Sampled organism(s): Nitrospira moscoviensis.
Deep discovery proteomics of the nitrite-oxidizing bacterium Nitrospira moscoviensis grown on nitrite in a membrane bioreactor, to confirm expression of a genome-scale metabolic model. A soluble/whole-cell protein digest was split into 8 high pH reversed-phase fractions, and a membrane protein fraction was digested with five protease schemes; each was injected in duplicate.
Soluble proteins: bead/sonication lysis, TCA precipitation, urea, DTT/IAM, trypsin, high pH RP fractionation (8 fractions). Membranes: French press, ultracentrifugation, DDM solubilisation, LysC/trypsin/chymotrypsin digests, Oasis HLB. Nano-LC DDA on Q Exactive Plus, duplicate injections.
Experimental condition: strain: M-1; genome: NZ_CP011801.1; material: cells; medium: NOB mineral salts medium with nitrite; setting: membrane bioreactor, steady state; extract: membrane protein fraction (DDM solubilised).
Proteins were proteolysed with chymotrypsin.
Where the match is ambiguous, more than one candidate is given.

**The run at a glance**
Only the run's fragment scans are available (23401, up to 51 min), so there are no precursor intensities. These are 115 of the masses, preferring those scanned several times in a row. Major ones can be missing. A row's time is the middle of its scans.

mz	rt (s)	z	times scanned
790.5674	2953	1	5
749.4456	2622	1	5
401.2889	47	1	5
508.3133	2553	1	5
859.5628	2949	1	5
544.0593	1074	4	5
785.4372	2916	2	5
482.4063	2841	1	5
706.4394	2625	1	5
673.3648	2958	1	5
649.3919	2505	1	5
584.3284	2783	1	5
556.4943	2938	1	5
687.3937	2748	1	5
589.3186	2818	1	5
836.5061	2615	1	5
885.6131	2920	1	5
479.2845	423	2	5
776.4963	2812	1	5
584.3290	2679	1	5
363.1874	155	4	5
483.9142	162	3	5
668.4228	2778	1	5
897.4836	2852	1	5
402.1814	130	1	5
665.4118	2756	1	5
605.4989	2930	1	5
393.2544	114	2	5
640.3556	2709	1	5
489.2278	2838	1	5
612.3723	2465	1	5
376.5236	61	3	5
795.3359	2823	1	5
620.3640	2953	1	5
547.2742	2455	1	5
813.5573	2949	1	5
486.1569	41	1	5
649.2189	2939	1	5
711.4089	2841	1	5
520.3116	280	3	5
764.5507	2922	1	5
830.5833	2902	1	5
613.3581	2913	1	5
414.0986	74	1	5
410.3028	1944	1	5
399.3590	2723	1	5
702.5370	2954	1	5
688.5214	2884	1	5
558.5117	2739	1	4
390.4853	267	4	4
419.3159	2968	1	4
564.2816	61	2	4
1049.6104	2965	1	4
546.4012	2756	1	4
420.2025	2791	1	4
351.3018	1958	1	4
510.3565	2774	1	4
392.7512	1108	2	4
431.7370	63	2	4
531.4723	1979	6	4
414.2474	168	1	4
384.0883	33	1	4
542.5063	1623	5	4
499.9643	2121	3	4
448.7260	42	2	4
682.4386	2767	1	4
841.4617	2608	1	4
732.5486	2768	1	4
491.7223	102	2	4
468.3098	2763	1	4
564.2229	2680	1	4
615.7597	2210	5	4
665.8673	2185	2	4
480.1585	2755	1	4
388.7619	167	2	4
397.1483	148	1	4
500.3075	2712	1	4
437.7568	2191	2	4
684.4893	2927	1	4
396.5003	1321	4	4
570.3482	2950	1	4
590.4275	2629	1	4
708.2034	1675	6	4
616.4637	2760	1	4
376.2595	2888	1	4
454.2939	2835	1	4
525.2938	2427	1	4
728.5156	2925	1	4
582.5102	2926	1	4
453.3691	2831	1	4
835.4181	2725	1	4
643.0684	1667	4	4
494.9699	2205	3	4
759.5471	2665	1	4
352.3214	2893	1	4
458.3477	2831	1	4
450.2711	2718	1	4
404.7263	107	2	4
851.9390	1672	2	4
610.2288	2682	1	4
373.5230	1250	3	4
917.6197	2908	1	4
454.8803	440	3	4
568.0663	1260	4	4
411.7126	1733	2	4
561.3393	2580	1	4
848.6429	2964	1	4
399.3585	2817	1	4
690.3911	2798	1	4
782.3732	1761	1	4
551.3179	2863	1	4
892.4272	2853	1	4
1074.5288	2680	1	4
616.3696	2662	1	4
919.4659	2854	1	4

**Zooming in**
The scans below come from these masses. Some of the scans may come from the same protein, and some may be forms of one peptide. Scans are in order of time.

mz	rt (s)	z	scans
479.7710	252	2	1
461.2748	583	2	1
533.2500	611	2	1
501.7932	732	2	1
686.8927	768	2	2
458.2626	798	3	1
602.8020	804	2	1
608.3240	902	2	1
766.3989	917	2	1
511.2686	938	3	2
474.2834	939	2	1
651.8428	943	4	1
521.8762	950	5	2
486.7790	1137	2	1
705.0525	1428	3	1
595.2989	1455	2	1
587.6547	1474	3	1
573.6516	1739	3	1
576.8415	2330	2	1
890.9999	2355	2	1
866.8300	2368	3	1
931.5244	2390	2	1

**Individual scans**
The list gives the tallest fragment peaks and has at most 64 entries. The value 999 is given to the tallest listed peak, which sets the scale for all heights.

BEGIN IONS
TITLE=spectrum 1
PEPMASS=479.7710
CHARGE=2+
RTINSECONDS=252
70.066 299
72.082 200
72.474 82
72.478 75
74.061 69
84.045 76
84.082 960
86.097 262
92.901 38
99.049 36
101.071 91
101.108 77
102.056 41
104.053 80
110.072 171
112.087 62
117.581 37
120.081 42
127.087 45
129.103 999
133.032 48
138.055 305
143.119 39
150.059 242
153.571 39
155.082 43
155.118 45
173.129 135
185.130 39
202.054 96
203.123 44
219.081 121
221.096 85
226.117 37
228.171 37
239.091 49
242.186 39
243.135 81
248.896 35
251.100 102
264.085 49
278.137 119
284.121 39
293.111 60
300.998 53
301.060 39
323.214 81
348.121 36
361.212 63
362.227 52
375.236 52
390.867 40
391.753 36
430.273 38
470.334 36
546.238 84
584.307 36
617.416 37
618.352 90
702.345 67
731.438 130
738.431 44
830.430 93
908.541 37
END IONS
Peptide call: KKRPPMAM, 0.90
From: Isocitrate dehydrogenase [NADP] (idh, A0A0K2G8E9)
Explained peaks: imm P 70.066 | imm K-17 84.082 | a1 101.108 | imm M 104.053 | imm R-17 112.087 | y1 150.059 | y2 221.096 | b6-17^2 361.212 | y5 546.238 | y6 702.345 | b6 738.431 | y7 830.430

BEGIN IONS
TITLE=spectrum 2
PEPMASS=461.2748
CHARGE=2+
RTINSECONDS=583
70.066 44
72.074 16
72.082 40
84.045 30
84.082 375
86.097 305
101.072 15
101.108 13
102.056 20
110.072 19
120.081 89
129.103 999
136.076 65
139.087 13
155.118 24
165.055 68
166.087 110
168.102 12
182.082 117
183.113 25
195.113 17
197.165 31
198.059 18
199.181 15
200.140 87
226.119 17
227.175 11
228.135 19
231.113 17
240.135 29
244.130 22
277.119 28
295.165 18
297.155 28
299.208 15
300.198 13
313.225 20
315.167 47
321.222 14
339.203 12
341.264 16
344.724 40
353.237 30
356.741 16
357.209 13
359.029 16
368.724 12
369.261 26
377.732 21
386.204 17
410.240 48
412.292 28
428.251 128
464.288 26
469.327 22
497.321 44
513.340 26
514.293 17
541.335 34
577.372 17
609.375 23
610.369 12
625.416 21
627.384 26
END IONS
Peptide call: AKADKIIY, 0.80
From: Isocitrate dehydrogenase [NADP] (idh, A0A0K2G8E9), if the peptide is right
Explained peaks: imm K-17 84.082 | imm L/I 86.097 | imm K 101.108 | imm Y 136.076 | y1 182.082 | b2-17 183.113 | b2 200.140 | y2 295.165 | b4 386.204 | b6-18 609.375 | b6 627.384

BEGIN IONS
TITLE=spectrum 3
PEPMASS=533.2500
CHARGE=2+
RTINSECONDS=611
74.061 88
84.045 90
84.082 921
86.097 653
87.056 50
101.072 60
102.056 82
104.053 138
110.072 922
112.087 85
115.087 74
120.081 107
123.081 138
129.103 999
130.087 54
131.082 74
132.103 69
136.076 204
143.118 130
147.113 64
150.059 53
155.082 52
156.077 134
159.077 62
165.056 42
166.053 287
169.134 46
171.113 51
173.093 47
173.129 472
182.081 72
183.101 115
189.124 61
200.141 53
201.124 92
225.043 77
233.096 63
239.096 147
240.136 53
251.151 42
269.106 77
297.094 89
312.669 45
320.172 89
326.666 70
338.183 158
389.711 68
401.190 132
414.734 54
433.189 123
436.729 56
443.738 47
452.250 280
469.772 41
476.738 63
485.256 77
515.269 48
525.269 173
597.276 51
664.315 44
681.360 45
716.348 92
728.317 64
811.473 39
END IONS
Peptide call: SLHMKATMM[Oxidation], 0.55; alternatively SLHMKATM[Oxidation]M, 0.20
From: Isocitrate dehydrogenase [NADP] (idh, A0A0K2G8E9), if the peptide is right
Explained peaks under the best match: imm T 74.061 | imm K-17 84.082 | imm L/I 86.097 | y1-64 102.056 | imm M 104.053 | imm H 110.072 | y1 166.053 | a2 173.129 | b2 201.124 | y2-64 233.096 | y2 297.094 | b3-18 320.172 | b3 338.183 | y7-64^2 401.190 | y7^2 433.189 | y5 597.276 | y6-64 664.315 | y6 728.317

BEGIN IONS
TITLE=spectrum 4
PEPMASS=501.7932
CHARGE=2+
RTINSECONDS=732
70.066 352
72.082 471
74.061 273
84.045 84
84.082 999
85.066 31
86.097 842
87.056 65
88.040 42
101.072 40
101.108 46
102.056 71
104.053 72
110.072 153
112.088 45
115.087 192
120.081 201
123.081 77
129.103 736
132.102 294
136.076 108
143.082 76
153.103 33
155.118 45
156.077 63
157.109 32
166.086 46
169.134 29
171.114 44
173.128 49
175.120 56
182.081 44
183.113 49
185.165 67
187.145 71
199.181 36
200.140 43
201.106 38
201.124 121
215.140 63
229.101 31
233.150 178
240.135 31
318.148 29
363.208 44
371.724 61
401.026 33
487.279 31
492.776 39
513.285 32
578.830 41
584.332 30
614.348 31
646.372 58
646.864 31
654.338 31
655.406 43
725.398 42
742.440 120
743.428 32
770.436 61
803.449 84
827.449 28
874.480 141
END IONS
Peptide call: KAMRPSVTL, 0.99
From: Isocitrate dehydrogenase [NADP] (idh, A0A0K2G8E9)
Explained peaks: imm P 70.066 | imm V 72.082 | imm T 74.061 | imm K-17 84.082 | imm L/I 86.097 | a1 101.108 | imm M 104.053 | imm R-17 112.088 | y1 132.102 | b2-17 183.113 | b2 200.140 | y2-18 215.140 | y2 233.150 | b4 487.279 | b5 584.332 | b6-17 654.338 | a7 742.440 | b7 770.436 | y7 803.449 | y8 874.480

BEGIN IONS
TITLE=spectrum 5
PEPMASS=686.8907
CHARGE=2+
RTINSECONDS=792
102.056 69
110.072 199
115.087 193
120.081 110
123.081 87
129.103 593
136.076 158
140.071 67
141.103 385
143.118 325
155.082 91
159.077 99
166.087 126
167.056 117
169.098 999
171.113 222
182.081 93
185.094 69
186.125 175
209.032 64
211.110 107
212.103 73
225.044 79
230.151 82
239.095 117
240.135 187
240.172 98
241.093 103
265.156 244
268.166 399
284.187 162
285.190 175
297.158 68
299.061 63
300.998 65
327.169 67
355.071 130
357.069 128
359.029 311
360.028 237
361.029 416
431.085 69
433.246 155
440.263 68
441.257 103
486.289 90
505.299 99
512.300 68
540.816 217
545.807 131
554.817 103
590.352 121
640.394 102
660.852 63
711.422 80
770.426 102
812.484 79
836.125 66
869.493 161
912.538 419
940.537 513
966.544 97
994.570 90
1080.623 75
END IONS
Peptide call: AVNRAKATGAPAVF, 0.99
From: Isocitrate dehydrogenase [NADP] (idh, A0A0K2G8E9)
Explained peaks: imm F 120.081 | a2 143.118 | y1 166.087 | b2 171.113 | int. APA 240.135 | y2 265.156 | int. PAV 268.166 | int. GAPA 297.158 | int. TGAP 327.169 | y4 433.246 | b4 441.257 | b5 512.300 | b12-18^2 545.807 | b12^2 554.817 | b6 640.394 | b7 711.422 | b8 812.484 | b9 869.493 | a10 912.538 | b10 940.537

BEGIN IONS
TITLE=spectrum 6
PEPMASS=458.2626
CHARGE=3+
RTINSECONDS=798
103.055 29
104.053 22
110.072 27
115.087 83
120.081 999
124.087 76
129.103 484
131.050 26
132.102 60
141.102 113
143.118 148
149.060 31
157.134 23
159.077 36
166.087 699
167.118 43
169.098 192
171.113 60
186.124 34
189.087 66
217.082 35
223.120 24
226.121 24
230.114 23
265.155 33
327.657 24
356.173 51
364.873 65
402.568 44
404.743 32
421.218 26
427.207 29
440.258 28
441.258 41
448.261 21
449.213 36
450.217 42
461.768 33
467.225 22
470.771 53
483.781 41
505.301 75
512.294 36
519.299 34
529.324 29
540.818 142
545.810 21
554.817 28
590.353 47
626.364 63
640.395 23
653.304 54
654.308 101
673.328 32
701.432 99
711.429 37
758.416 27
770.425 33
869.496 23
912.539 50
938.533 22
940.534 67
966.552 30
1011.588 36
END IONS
Same neutral mass as scan 5, in a different charge state and at about the same time. Shared peaks include that scan's b5, b6, b7, b9, b10, b12^2, y1 and y2.
Peptide call: AVNRAKATGAPAVF, 0.99
From: Isocitrate dehydrogenase [NADP] (idh, A0A0K2G8E9)
Explained peaks: imm F 120.081 | int. AP-28 141.102 | a2 143.118 | int. TG 159.077 | y1 166.087 | int. AP 169.098 | b2 171.113 | int. GAP 226.121 | int. ATG 230.114 | y2 265.155 | b4 441.258 | b10-18^2 461.768 | b10^2 470.771 | b5 512.294 | b11^2 519.299 | b12-18^2 545.810 | b12^2 554.817 | b6 640.395 | b7 711.429 | b9 869.496 | a10 912.539 | b10 940.534

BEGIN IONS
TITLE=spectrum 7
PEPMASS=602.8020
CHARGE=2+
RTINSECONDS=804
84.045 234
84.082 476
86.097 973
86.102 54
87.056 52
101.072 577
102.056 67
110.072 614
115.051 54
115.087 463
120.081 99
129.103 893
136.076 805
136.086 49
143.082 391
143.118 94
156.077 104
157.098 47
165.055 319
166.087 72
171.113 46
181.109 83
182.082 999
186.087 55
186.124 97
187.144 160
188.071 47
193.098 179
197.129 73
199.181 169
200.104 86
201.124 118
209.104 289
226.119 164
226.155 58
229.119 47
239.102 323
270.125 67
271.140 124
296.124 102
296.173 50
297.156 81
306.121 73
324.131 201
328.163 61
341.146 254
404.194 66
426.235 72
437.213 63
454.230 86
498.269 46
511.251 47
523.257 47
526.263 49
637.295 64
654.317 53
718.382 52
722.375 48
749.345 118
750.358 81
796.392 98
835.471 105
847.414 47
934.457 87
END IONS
Peptide call: AAQGKPQDIGGY, 0.99
From: Isocitrate dehydrogenase [NADP] (idh, A0A0K2G8E9)
Explained peaks: imm Q-17 84.045 | imm K-17 84.082 | imm L/I 86.097 | imm Q 101.072 | a2 115.087 | imm Y 136.076 | b2 143.082 | y1 182.082 | y2 239.102 | b3 271.140 | y3 296.124 | b4 328.163 | int. PQD 341.146 | int. PQDI 454.230 | int. PQDIG 511.251 | y10-17^2 523.257 | y7 749.345 | b8 796.392 | y9 934.457

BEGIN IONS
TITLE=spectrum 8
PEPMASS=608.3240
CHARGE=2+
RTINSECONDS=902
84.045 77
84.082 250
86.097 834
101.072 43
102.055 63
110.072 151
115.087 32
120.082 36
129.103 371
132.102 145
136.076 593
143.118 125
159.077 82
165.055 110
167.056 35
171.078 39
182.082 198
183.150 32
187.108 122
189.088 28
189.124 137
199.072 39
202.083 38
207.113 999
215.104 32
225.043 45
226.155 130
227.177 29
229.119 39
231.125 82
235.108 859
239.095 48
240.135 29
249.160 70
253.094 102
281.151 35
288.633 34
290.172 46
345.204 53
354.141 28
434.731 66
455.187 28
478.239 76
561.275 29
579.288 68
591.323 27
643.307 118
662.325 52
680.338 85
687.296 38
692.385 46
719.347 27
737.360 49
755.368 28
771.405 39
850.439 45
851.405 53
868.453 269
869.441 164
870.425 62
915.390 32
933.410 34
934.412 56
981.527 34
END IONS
Peptide call: AYLPKHDTTGL, 0.99
From: Isocitrate dehydrogenase [NADP] (idh, A0A0K2G8E9)
Explained peaks: imm K-17 84.082 | imm L/I 86.097 | imm H 110.072 | y1 132.102 | imm Y 136.076 | int. TG 159.077 | y2 189.124 | a2 207.113 | int. PK 226.155 | b2 235.108 | int. HD 253.094 | y3 290.172 | int. HDT 354.141 | y8^2 434.731 | int. HDTT 455.187 | int. PKHD 478.239 | int. PKHDT 579.288 | y6 643.307 | int. PKHDTT 680.338 | b6-18 692.385 | y7 771.405 | y8-18 850.439 | y8 868.453

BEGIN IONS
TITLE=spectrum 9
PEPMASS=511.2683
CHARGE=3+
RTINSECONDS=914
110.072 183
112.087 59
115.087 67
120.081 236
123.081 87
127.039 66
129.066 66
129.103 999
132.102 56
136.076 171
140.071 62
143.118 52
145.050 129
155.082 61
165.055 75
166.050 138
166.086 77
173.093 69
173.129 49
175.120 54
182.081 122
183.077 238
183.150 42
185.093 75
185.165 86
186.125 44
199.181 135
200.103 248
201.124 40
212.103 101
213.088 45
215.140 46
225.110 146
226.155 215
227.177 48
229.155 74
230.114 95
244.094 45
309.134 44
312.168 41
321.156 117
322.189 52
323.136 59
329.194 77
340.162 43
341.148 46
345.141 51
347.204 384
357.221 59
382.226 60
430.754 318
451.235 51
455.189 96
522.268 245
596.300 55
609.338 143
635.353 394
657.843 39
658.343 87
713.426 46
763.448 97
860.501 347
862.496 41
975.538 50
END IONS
Peptide call: AQQTQDPKLAERF, 0.99
From: Isocitrate dehydrogenase [NADP] (idh, A0A0K2G8E9)
Explained peaks: imm R-17 112.087 | imm F 120.081 | y1 166.086 | b2-17 183.077 | b2 200.103 | y2 322.189 | int. QDP 341.148 | int. TQD 345.141 | y6^2 382.226 | y7^2 430.754 | y3 451.235 | y4 522.268 | y5 635.353 | y11-18^2 657.843 | y11-17^2 658.343 | y6 763.448 | y7 860.501

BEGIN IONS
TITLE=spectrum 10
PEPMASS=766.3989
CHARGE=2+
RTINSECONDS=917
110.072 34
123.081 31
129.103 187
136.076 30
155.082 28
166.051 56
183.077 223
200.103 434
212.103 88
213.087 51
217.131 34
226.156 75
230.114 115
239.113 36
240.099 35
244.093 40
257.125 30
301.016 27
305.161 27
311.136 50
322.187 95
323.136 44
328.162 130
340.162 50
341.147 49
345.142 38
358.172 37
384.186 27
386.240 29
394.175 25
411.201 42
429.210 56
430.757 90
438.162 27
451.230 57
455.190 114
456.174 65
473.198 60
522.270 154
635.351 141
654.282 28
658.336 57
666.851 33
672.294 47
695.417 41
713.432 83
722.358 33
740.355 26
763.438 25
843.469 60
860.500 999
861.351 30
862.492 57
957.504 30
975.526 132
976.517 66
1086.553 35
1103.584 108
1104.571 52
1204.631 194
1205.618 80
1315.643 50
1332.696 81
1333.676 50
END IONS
The same neutral mass as scan 9, in a different charge state and at about the same time. Shared peaks include scan 9's b2, y2, y3, y4, y5, y6, y7 and y7^2.
Peptide call: AQQTQDPKLAERF, 0.99
From: Isocitrate dehydrogenase [NADP] (idh, A0A0K2G8E9)
Explained peaks: b2-17 183.077 | b2 200.103 | int. QT-18 212.103 | int. DP 213.087 | int. PK 226.156 | int. QT 230.114 | int. QD 244.093 | int. QQ 257.125 | y2-17 305.161 | b3-17 311.136 | y2 322.187 | b3 328.162 | int. QQT-18 340.162 | int. QDP 341.147 | int. TQD 345.142 | int. QQT 358.172 | b4-18 411.201 | b4 429.210 | y7^2 430.757 | y3 451.230 | int. QTQD 473.198 | y4 522.270 | y5 635.351 | b6-18 654.282 | y11-17^2 658.336 | y11^2 666.851 | b6 672.294 | int. PKLAER 695.417 | y12-17^2 722.358 | y6 763.438 | y7-17 843.469 | y7 860.500 | y8 975.526 | y9-17 1086.553 | y9 1103.584 | y10 1204.631 | y11 1332.696

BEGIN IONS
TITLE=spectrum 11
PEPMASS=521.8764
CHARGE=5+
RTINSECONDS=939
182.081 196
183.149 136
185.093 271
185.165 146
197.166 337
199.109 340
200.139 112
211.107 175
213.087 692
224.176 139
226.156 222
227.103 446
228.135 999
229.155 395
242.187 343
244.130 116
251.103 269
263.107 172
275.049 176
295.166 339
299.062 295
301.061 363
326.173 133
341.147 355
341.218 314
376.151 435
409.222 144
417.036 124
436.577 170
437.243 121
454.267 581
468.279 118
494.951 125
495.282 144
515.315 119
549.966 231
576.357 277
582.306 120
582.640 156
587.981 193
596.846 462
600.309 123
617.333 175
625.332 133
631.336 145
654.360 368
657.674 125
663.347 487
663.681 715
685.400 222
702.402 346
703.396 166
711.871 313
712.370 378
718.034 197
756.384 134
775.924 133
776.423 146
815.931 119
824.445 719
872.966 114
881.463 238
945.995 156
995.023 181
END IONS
Peptide call: KLPDYPENPKDDKEREIKARY with an M+1 precursor, 0.99
From: Isocitrate dehydrogenase [NADP] (idh, A0A0K2G8E9)
Explained peaks: y1 182.081 | b2-18 224.176 | b2 242.187 | int. LPD 326.173 | int. PEN 341.147 | int. PDY 376.151 | y3 409.222 | y10^3 436.577 | b4-17 437.243 | b4 454.267 | y7^2 468.279 | y13^3 549.966 | y14^3 587.981 | y9^2 596.846 | b5-17 600.309 | b5 617.333 | y10^2 654.360 | y16^3 663.347 | y16^3 M+1 663.681 | y11^2 711.871 | y11^2 M+1 712.370 | b19^3 756.384 | y12^2 775.924 | y12^2 M+1 776.423 | y13-17^2 815.931 | y13^2 824.445 | y14-17^2 872.966 | y14^2 881.463 | y15^2 945.995

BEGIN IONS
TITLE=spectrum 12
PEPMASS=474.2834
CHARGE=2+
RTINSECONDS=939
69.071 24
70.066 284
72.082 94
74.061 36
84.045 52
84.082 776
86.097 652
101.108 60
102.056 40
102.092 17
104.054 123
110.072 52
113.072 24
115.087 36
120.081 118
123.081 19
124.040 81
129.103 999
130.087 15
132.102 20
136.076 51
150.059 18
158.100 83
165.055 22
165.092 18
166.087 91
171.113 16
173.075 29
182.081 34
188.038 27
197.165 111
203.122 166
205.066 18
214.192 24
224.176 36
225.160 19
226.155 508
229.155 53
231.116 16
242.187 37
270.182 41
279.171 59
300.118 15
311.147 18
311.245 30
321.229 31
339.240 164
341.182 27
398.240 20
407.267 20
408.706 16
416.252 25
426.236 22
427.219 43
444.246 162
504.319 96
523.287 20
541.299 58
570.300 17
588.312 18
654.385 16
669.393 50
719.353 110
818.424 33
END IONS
Peptide call: KISDPKIF, 0.90
From: Isocitrate dehydrogenase [NADP] (idh, A0A0K2G8E9)
Explained peaks: imm P 70.066 | imm K-17 84.082 | imm L/I 86.097 | a1 101.108 | imm F 120.081 | y1 166.087 | a2 214.192 | b2-18 224.176 | b2-17 225.160 | b2 242.187 | y2 279.171 | int. SDP 300.118 | int. PKI 339.240 | int. DPK 341.182 | y3 407.267 | a4 416.252 | b4-18 426.236 | b4-17 427.219 | b4 444.246 | y4 504.319 | b5-18 523.287 | b5 541.299 | b6 669.393

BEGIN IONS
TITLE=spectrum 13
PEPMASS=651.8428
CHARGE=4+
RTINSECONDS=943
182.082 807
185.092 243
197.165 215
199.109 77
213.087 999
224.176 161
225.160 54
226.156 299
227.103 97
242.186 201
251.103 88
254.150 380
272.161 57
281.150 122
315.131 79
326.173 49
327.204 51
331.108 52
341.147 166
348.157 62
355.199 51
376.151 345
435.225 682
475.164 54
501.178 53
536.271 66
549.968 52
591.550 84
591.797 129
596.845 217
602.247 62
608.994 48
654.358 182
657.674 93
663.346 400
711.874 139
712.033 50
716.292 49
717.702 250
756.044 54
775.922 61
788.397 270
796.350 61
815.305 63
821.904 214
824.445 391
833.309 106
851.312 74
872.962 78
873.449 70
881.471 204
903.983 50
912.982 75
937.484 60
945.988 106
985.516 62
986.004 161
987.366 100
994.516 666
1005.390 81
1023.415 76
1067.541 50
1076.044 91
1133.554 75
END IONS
Peptide call: KLPDYPENPKDDKEREIKARY, 0.99
From: Isocitrate dehydrogenase [NADP] (idh, A0A0K2G8E9)
Explained peaks: y1 182.082 | int. PD-28 185.092 | int. PE-28 199.109 | int. PD 213.087 | b2-18 224.176 | b2-17 225.160 | int. PK 226.156 | int. PE 227.103 | b2 242.186 | int. LPD 326.173 | int. PEN 341.147 | int. PDY 376.151 | y13^3 549.968 | y19^4 591.550 | y19^4 M+1 591.797 | y9^2 596.845 | int. PDYPE 602.247 | y10^2 654.358 | y16^3 663.346 | y11^2 711.874 | int. PDYPEN 716.292 | y17^3 717.702 | y18^3 756.044 | y12^2 775.922 | y19^3 788.397 | y13^2 824.445 | y14-17^2 872.962 | y14^2 881.471 | y15-17^2 937.484 | y15^2 945.988 | y16-18^2 985.516 | y16-17^2 986.004 | y16^2 994.516 | y17-17^2 1067.541 | y17^2 1076.044 | y18^2 1133.554

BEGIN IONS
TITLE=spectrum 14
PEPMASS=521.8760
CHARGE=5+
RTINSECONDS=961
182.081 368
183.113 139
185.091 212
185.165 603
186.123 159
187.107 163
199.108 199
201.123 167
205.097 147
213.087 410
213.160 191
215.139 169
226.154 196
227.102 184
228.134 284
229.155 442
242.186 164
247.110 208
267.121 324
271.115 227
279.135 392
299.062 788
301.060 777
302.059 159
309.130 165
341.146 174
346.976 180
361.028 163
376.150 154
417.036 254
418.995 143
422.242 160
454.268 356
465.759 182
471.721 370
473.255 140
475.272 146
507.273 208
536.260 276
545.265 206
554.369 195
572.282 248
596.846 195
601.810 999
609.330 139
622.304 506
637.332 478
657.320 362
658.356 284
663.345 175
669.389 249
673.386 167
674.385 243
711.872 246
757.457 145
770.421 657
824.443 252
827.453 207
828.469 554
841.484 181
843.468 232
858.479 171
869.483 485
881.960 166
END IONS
Peptide call: KLPDYPENPKDDKEREIKARY with an M+1 precursor, 0.85
From: Isocitrate dehydrogenase [NADP] (idh, A0A0K2G8E9)
Explained peaks: y1 182.081 | b2 242.186 | b4 454.268 | y9^2 596.846 | y16^3 663.345 | y11^2 711.872 | y13^2 824.443

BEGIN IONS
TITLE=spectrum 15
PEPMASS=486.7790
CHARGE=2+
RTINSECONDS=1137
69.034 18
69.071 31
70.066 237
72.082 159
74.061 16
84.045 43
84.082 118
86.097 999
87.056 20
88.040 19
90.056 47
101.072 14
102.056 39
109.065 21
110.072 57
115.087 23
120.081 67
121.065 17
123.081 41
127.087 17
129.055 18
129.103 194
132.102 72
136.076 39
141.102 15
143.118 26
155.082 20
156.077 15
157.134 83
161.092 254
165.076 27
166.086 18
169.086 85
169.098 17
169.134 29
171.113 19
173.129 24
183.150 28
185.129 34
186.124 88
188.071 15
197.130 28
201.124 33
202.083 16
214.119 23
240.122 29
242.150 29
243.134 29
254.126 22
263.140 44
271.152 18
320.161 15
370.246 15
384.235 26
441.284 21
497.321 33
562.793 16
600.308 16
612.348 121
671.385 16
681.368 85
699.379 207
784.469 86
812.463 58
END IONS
Peptide call: NRIIDSIAA, 0.99
From: Isocitrate dehydrogenase [NADP] (idh, A0A0K2G8E9)
Explained peaks: imm L/I 86.097 | a1 87.056 | imm D 88.040 | y1 90.056 | int. IA-28 157.134 | y2 161.092 | int. SI-28 173.129 | int. IA 185.129 | int. SI 201.124 | b2-17 254.126 | b2 271.152 | b3 384.235 | b4 497.321 | b5 612.348 | a6 671.385 | b6-18 681.368 | b6 699.379 | a7 784.469 | b7 812.463

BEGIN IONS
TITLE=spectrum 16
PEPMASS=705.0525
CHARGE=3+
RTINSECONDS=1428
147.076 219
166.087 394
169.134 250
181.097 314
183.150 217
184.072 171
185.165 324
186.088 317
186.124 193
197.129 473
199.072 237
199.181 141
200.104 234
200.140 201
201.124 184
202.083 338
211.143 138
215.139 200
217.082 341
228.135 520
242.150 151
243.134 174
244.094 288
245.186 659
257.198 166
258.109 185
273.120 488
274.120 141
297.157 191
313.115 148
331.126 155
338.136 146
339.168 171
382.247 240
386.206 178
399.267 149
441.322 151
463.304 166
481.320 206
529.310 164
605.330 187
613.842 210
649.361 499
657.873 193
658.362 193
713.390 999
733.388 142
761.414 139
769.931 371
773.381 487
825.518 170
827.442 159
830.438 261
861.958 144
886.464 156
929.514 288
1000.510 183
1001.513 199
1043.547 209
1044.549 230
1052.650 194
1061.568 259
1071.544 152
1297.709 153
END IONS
Peptide call: KKIAKDLADNEAQINSELL, 0.90
From: Isocitrate dehydrogenase [NADP] (idh, A0A0K2G8E9)
Explained peaks: y2 245.186 | b2 257.198 | int. NSE-18 313.115 | int. NSE 331.126 | b7^2 399.267 | b4 441.322 | b11-17^2 605.330 | b11^2 613.842 | b12^2 649.361 | b13^2 713.390 | b14-17^2 761.414 | b14^2 769.931 | b16-17^2 861.958 | b12 1297.709

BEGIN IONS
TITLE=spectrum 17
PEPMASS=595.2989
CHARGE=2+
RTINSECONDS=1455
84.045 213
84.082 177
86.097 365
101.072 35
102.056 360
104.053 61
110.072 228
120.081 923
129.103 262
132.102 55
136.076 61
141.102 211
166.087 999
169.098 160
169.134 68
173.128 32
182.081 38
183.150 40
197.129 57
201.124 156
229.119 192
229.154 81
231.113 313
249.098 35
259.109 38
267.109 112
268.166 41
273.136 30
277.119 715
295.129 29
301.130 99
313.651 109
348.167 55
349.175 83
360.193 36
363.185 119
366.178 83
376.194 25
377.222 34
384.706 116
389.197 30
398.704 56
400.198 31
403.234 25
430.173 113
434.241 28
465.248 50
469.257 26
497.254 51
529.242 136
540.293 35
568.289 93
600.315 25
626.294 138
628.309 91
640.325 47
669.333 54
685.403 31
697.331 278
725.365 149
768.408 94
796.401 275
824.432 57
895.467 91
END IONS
Peptide call: APVYHEVVEF, 0.95
From: Isocitrate dehydrogenase [NADP] (idh, A0A0K2G8E9)
Explained peaks: imm E-18 84.045 | imm E 102.056 | imm H 110.072 | imm F 120.081 | imm Y 136.076 | a2 141.102 | y1 166.087 | b2 169.098 | int. PV-28 169.134 | int. PV 197.129 | int. EV-28 201.124 | int. EV 229.119 | int. HE-18 249.098 | int. HE 267.109 | b3 268.166 | int. YH-28 273.136 | y2-18 277.119 | y2 295.129 | int. YH 301.130 | int. HEV-18 348.167 | int. PVY 360.193 | int. HEV 366.178 | b7^2 398.704 | int. VYH 400.198 | int. YHE 430.173 | int. HEVV 465.248 | int. PVYH 497.254 | int. VYHE 529.242 | a5 540.293 | b5 568.289 | int. PVYHE 626.294 | a6 669.333 | b6 697.331 | int. PVYHEV 725.365 | a7 768.408 | b7 796.401 | b8 895.467

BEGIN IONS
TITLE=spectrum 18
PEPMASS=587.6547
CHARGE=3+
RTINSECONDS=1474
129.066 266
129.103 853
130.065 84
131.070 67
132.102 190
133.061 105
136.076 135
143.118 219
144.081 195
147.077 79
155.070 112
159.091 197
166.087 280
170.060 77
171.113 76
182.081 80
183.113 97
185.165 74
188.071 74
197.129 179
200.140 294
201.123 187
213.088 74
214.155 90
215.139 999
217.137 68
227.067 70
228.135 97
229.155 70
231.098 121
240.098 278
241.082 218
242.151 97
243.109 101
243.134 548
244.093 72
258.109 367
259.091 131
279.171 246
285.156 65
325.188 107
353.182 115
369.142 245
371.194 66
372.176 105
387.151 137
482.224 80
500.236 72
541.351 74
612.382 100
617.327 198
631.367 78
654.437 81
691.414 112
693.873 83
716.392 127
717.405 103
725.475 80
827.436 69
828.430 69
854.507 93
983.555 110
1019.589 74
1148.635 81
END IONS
Peptide call: LEEQIEEAKKQGVLF, 0.99
From: Isocitrate dehydrogenase [NADP] (idh, A0A0K2G8E9)
Explained peaks: y1 166.087 | a2 215.139 | b2 243.134 | y2 279.171 | int. QGV 285.156 | int. EQI-18 353.182 | int. EEQ-18 369.142 | int. EQI 371.194 | b3 372.176 | int. EEQ 387.151 | b4-18 482.224 | b4 500.236 | y11^2 631.367 | y6 691.414 | y9 1019.589 | y10 1148.635

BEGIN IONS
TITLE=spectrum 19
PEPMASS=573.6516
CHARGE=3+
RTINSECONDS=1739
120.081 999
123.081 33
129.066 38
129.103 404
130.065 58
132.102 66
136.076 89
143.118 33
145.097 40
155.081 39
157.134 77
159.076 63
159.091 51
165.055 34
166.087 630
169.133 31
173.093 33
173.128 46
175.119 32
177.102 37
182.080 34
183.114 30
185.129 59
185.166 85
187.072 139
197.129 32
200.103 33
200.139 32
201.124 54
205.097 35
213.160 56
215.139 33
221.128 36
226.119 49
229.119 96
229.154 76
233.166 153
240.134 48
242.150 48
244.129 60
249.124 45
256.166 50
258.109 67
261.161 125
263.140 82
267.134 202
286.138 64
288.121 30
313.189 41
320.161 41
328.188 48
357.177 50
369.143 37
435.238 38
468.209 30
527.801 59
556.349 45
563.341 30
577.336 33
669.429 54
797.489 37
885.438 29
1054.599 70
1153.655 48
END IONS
Peptide call: KDKIALQAGEVIDATF, 0.99
From: Isocitrate dehydrogenase [NADP] (idh, A0A0K2G8E9)
Explained peaks: imm F 120.081 | int. AG 129.066 | int. AT-28 145.097 | int. AT-18 155.081 | int. IA-28 157.134 | int. GE-28 159.076 | y1 166.087 | int. AT 173.093 | int. IA 185.129 | int. VI-28 185.166 | int. GE 187.072 | int. QA 200.103 | int. EV-28 201.124 | int. VI 213.160 | b2-18 226.119 | int. EV 229.119 | int. LQ 242.150 | b2 244.129 | y2-18 249.124 | int. AGE 258.109 | y2 267.134 | int. GEV 286.138 | int. DAT 288.121 | int. ALQ 313.189 | y3-18 320.161 | int. VID 328.188 | int. AGEV 357.177 | b10^2 527.801 | b5 556.349 | b11^2 577.336 | b6 669.429 | b7 797.489 | b10 1054.599 | b11 1153.655

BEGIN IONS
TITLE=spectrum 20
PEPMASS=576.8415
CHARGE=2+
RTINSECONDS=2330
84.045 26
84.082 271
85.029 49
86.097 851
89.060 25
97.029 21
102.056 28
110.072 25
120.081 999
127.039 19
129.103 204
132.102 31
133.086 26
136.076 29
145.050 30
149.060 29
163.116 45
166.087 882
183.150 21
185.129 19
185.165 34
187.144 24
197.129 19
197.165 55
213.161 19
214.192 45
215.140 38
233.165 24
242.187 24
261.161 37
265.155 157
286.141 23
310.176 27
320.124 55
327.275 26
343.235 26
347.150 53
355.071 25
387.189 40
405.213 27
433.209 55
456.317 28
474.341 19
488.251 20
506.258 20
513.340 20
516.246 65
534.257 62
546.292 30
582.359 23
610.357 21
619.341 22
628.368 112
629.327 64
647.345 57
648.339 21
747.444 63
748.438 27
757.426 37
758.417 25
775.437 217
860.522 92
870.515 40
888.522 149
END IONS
Peptide call: KITLGDFLVF, 0.90
From: Uncharacterized protein (NITMOv2_0316, A0A0K2G7A8)
Explained peaks: imm K-17 84.082 | imm L/I 86.097 | imm F 120.081 | y1 166.087 | int. LV-28 185.165 | int. IT-28 187.144 | int. IT-18 197.129 | int. LV 213.161 | a2 214.192 | int. IT 215.140 | int. FL-28 233.165 | b2 242.187 | int. FL 261.161 | y2 265.155 | int. LGD 286.141 | int. GDF 320.124 | b3 343.235 | int. TLGD 387.189 | int. LGDF 433.209 | b4 456.317 | b5 513.340 | b6-18 610.357 | b6 628.368 | a7 747.444 | b7-18 757.426 | b7-17 758.417 | b7 775.437 | a8 860.522 | b8-18 870.515 | b8 888.522

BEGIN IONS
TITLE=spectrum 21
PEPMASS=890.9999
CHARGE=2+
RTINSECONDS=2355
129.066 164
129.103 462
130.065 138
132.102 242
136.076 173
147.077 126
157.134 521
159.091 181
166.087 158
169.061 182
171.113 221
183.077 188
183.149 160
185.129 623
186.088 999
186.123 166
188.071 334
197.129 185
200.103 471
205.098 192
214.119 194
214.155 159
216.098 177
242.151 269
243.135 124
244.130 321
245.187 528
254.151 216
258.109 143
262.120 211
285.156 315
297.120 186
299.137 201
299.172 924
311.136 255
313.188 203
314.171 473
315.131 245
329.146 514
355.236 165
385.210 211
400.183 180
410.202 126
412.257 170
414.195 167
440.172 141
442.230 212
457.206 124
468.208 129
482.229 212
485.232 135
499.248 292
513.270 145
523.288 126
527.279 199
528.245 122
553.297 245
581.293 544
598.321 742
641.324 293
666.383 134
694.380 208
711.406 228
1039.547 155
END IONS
Peptide call: ALEANVIAQEAQLGQLL, 0.99
From: Uncharacterized protein (NITMOv2_0316, A0A0K2G7A8)
Explained peaks: y1 132.102 | a2 157.134 | b2 185.129 | y2 245.187 | int. ANV 285.156 | int. EAN-18 297.120 | int. QLG 299.172 | int. AQE-18 311.136 | int. IAQ 313.188 | b3 314.171 | int. EAN 315.131 | int. AQE 329.146 | y3-18 355.236 | b4 385.210 | int. AQEA 400.183 | y4-18 412.257 | int. IAQE 442.230 | int. QEAQ 457.206 | b5-17 482.229 | b5 499.248 | b6-17 581.293 | b6 598.321 | b7-17 694.380 | b7 711.406 | b10 1039.547

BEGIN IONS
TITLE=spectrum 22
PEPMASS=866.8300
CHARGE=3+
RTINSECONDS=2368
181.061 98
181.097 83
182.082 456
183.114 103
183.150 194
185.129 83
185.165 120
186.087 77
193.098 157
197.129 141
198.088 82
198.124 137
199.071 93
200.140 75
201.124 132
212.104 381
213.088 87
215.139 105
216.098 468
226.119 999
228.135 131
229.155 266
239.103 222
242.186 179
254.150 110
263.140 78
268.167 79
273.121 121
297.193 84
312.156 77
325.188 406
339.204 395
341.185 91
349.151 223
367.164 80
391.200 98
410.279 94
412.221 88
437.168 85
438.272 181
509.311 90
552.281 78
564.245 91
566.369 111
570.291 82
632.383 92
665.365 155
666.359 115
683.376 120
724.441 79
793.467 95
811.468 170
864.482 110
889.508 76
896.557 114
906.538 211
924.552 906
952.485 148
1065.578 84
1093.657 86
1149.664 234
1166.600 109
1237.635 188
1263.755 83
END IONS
Peptide call: KLPNISASIPQLVATIKELQSQGY, 0.90
From: Isocitrate dehydrogenase [NADP] (idh, A0A0K2G8E9)
Explained peaks: y1 182.082 | y2 239.103 | b2 242.186 | int. SQG 273.121 | int. LPN 325.188 | int. IPQ 339.204 | y3-18 349.151 | y3 367.164 | int. PNIS 412.221 | y4-17 437.168 | int. LPNI 438.272 | int. PQLVA 509.311 | y5-18 564.245 | b5 566.369 | int. PNISAS 570.291 | b7 724.441 | b8-18 793.467 | b8 811.468 | a9 896.557 | b9-18 906.538 | b9 924.552 | y8 952.485 | y9 1065.578 | b11 1149.664 | y10 1166.600 | y11 1237.635

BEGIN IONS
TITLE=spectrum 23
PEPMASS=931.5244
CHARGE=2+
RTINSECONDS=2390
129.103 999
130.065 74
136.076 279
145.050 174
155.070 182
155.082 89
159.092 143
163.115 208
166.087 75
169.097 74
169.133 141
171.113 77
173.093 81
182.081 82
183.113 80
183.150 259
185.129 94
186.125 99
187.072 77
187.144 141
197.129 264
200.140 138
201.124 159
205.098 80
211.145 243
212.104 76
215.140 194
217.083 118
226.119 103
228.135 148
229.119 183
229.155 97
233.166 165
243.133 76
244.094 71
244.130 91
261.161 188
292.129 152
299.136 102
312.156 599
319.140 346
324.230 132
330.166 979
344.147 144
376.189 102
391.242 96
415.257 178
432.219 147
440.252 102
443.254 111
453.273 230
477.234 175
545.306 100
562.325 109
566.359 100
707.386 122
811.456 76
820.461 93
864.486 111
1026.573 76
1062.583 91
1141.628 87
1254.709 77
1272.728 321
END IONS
Peptide call: LTDLFPILEIGTSAKML, 0.99
From: Isocitrate dehydrogenase [NADP] (idh, A0A0K2G8E9)
Explained peaks: a2 187.144 | b2-18 197.129 | b2 215.140 | b3-18 312.156 | int. PIL 324.230 | b3 330.166 | int. DLF 376.189 | y3 391.242 | a4 415.257 | b4 443.254 | int. PILE 453.273 | int. TDLF 477.234 | int. PILEI 566.359 | y7 707.386 | y8 820.461 | y10 1062.583 | y12-18 1254.709 | y12 1272.728

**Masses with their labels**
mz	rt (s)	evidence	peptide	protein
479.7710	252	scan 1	KKRPPMAM	idh
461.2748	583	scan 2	AKADKIIY (uncertain)	idh, if the peptide is right
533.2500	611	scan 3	SLHMKATMM[Oxidation] (uncertain)	idh, if the peptide is right
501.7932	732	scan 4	KAMRPSVTL	idh
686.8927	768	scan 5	AVNRAKATGAPAVF	idh
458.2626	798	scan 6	AVNRAKATGAPAVF	idh
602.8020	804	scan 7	AAQGKPQDIGGY	idh
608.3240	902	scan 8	AYLPKHDTTGL	idh
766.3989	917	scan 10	AQQTQDPKLAERF	idh
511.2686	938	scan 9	AQQTQDPKLAERF	idh
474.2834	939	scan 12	KISDPKIF	idh
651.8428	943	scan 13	KLPDYPENPKDDKEREIKARY	idh
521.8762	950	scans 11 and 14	KLPDYPENPKDDKEREIKARY with an M+1 precursor	idh
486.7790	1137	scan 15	NRIIDSIAA	idh
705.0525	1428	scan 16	KKIAKDLADNEAQINSELL	idh
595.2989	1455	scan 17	APVYHEVVEF	idh
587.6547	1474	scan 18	LEEQIEEAKKQGVLF	idh
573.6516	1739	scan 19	KDKIALQAGEVIDATF	idh
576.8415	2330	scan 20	KITLGDFLVF	Uncharacterized protein (A0A0K2G7A8)
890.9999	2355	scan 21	ALEANVIAQEAQLGQLL	Uncharacterized protein (A0A0K2G7A8)
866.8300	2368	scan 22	KLPNISASIPQLVATIKELQSQGY	idh
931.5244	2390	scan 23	LTDLFPILEIGTSAKML	idh

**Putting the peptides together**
- Scans 1, 4, 5, 6, 7, 8, 9, 10, 11, 12, 13, 14, 15, 16, 17, 18, 19, 22 and 23: 15 peptides of Isocitrate dehydrogenase [NADP] (idh, A0A0K2G8E9). These scans cover residues 83-127, 212-227, 237-251, 261-268, 325-332, 384-393, 474-487, 505-515, 551-567, 673-716 and 726-743 of its 743 residues. Scans 2 and 3 may belong here too.
- Scans 20 and 21: 2 peptides of Uncharacterized protein (NITMOv2_0316, A0A0K2G7A8). These scans cover residues 16-25 and 76-92 of its 125 residues.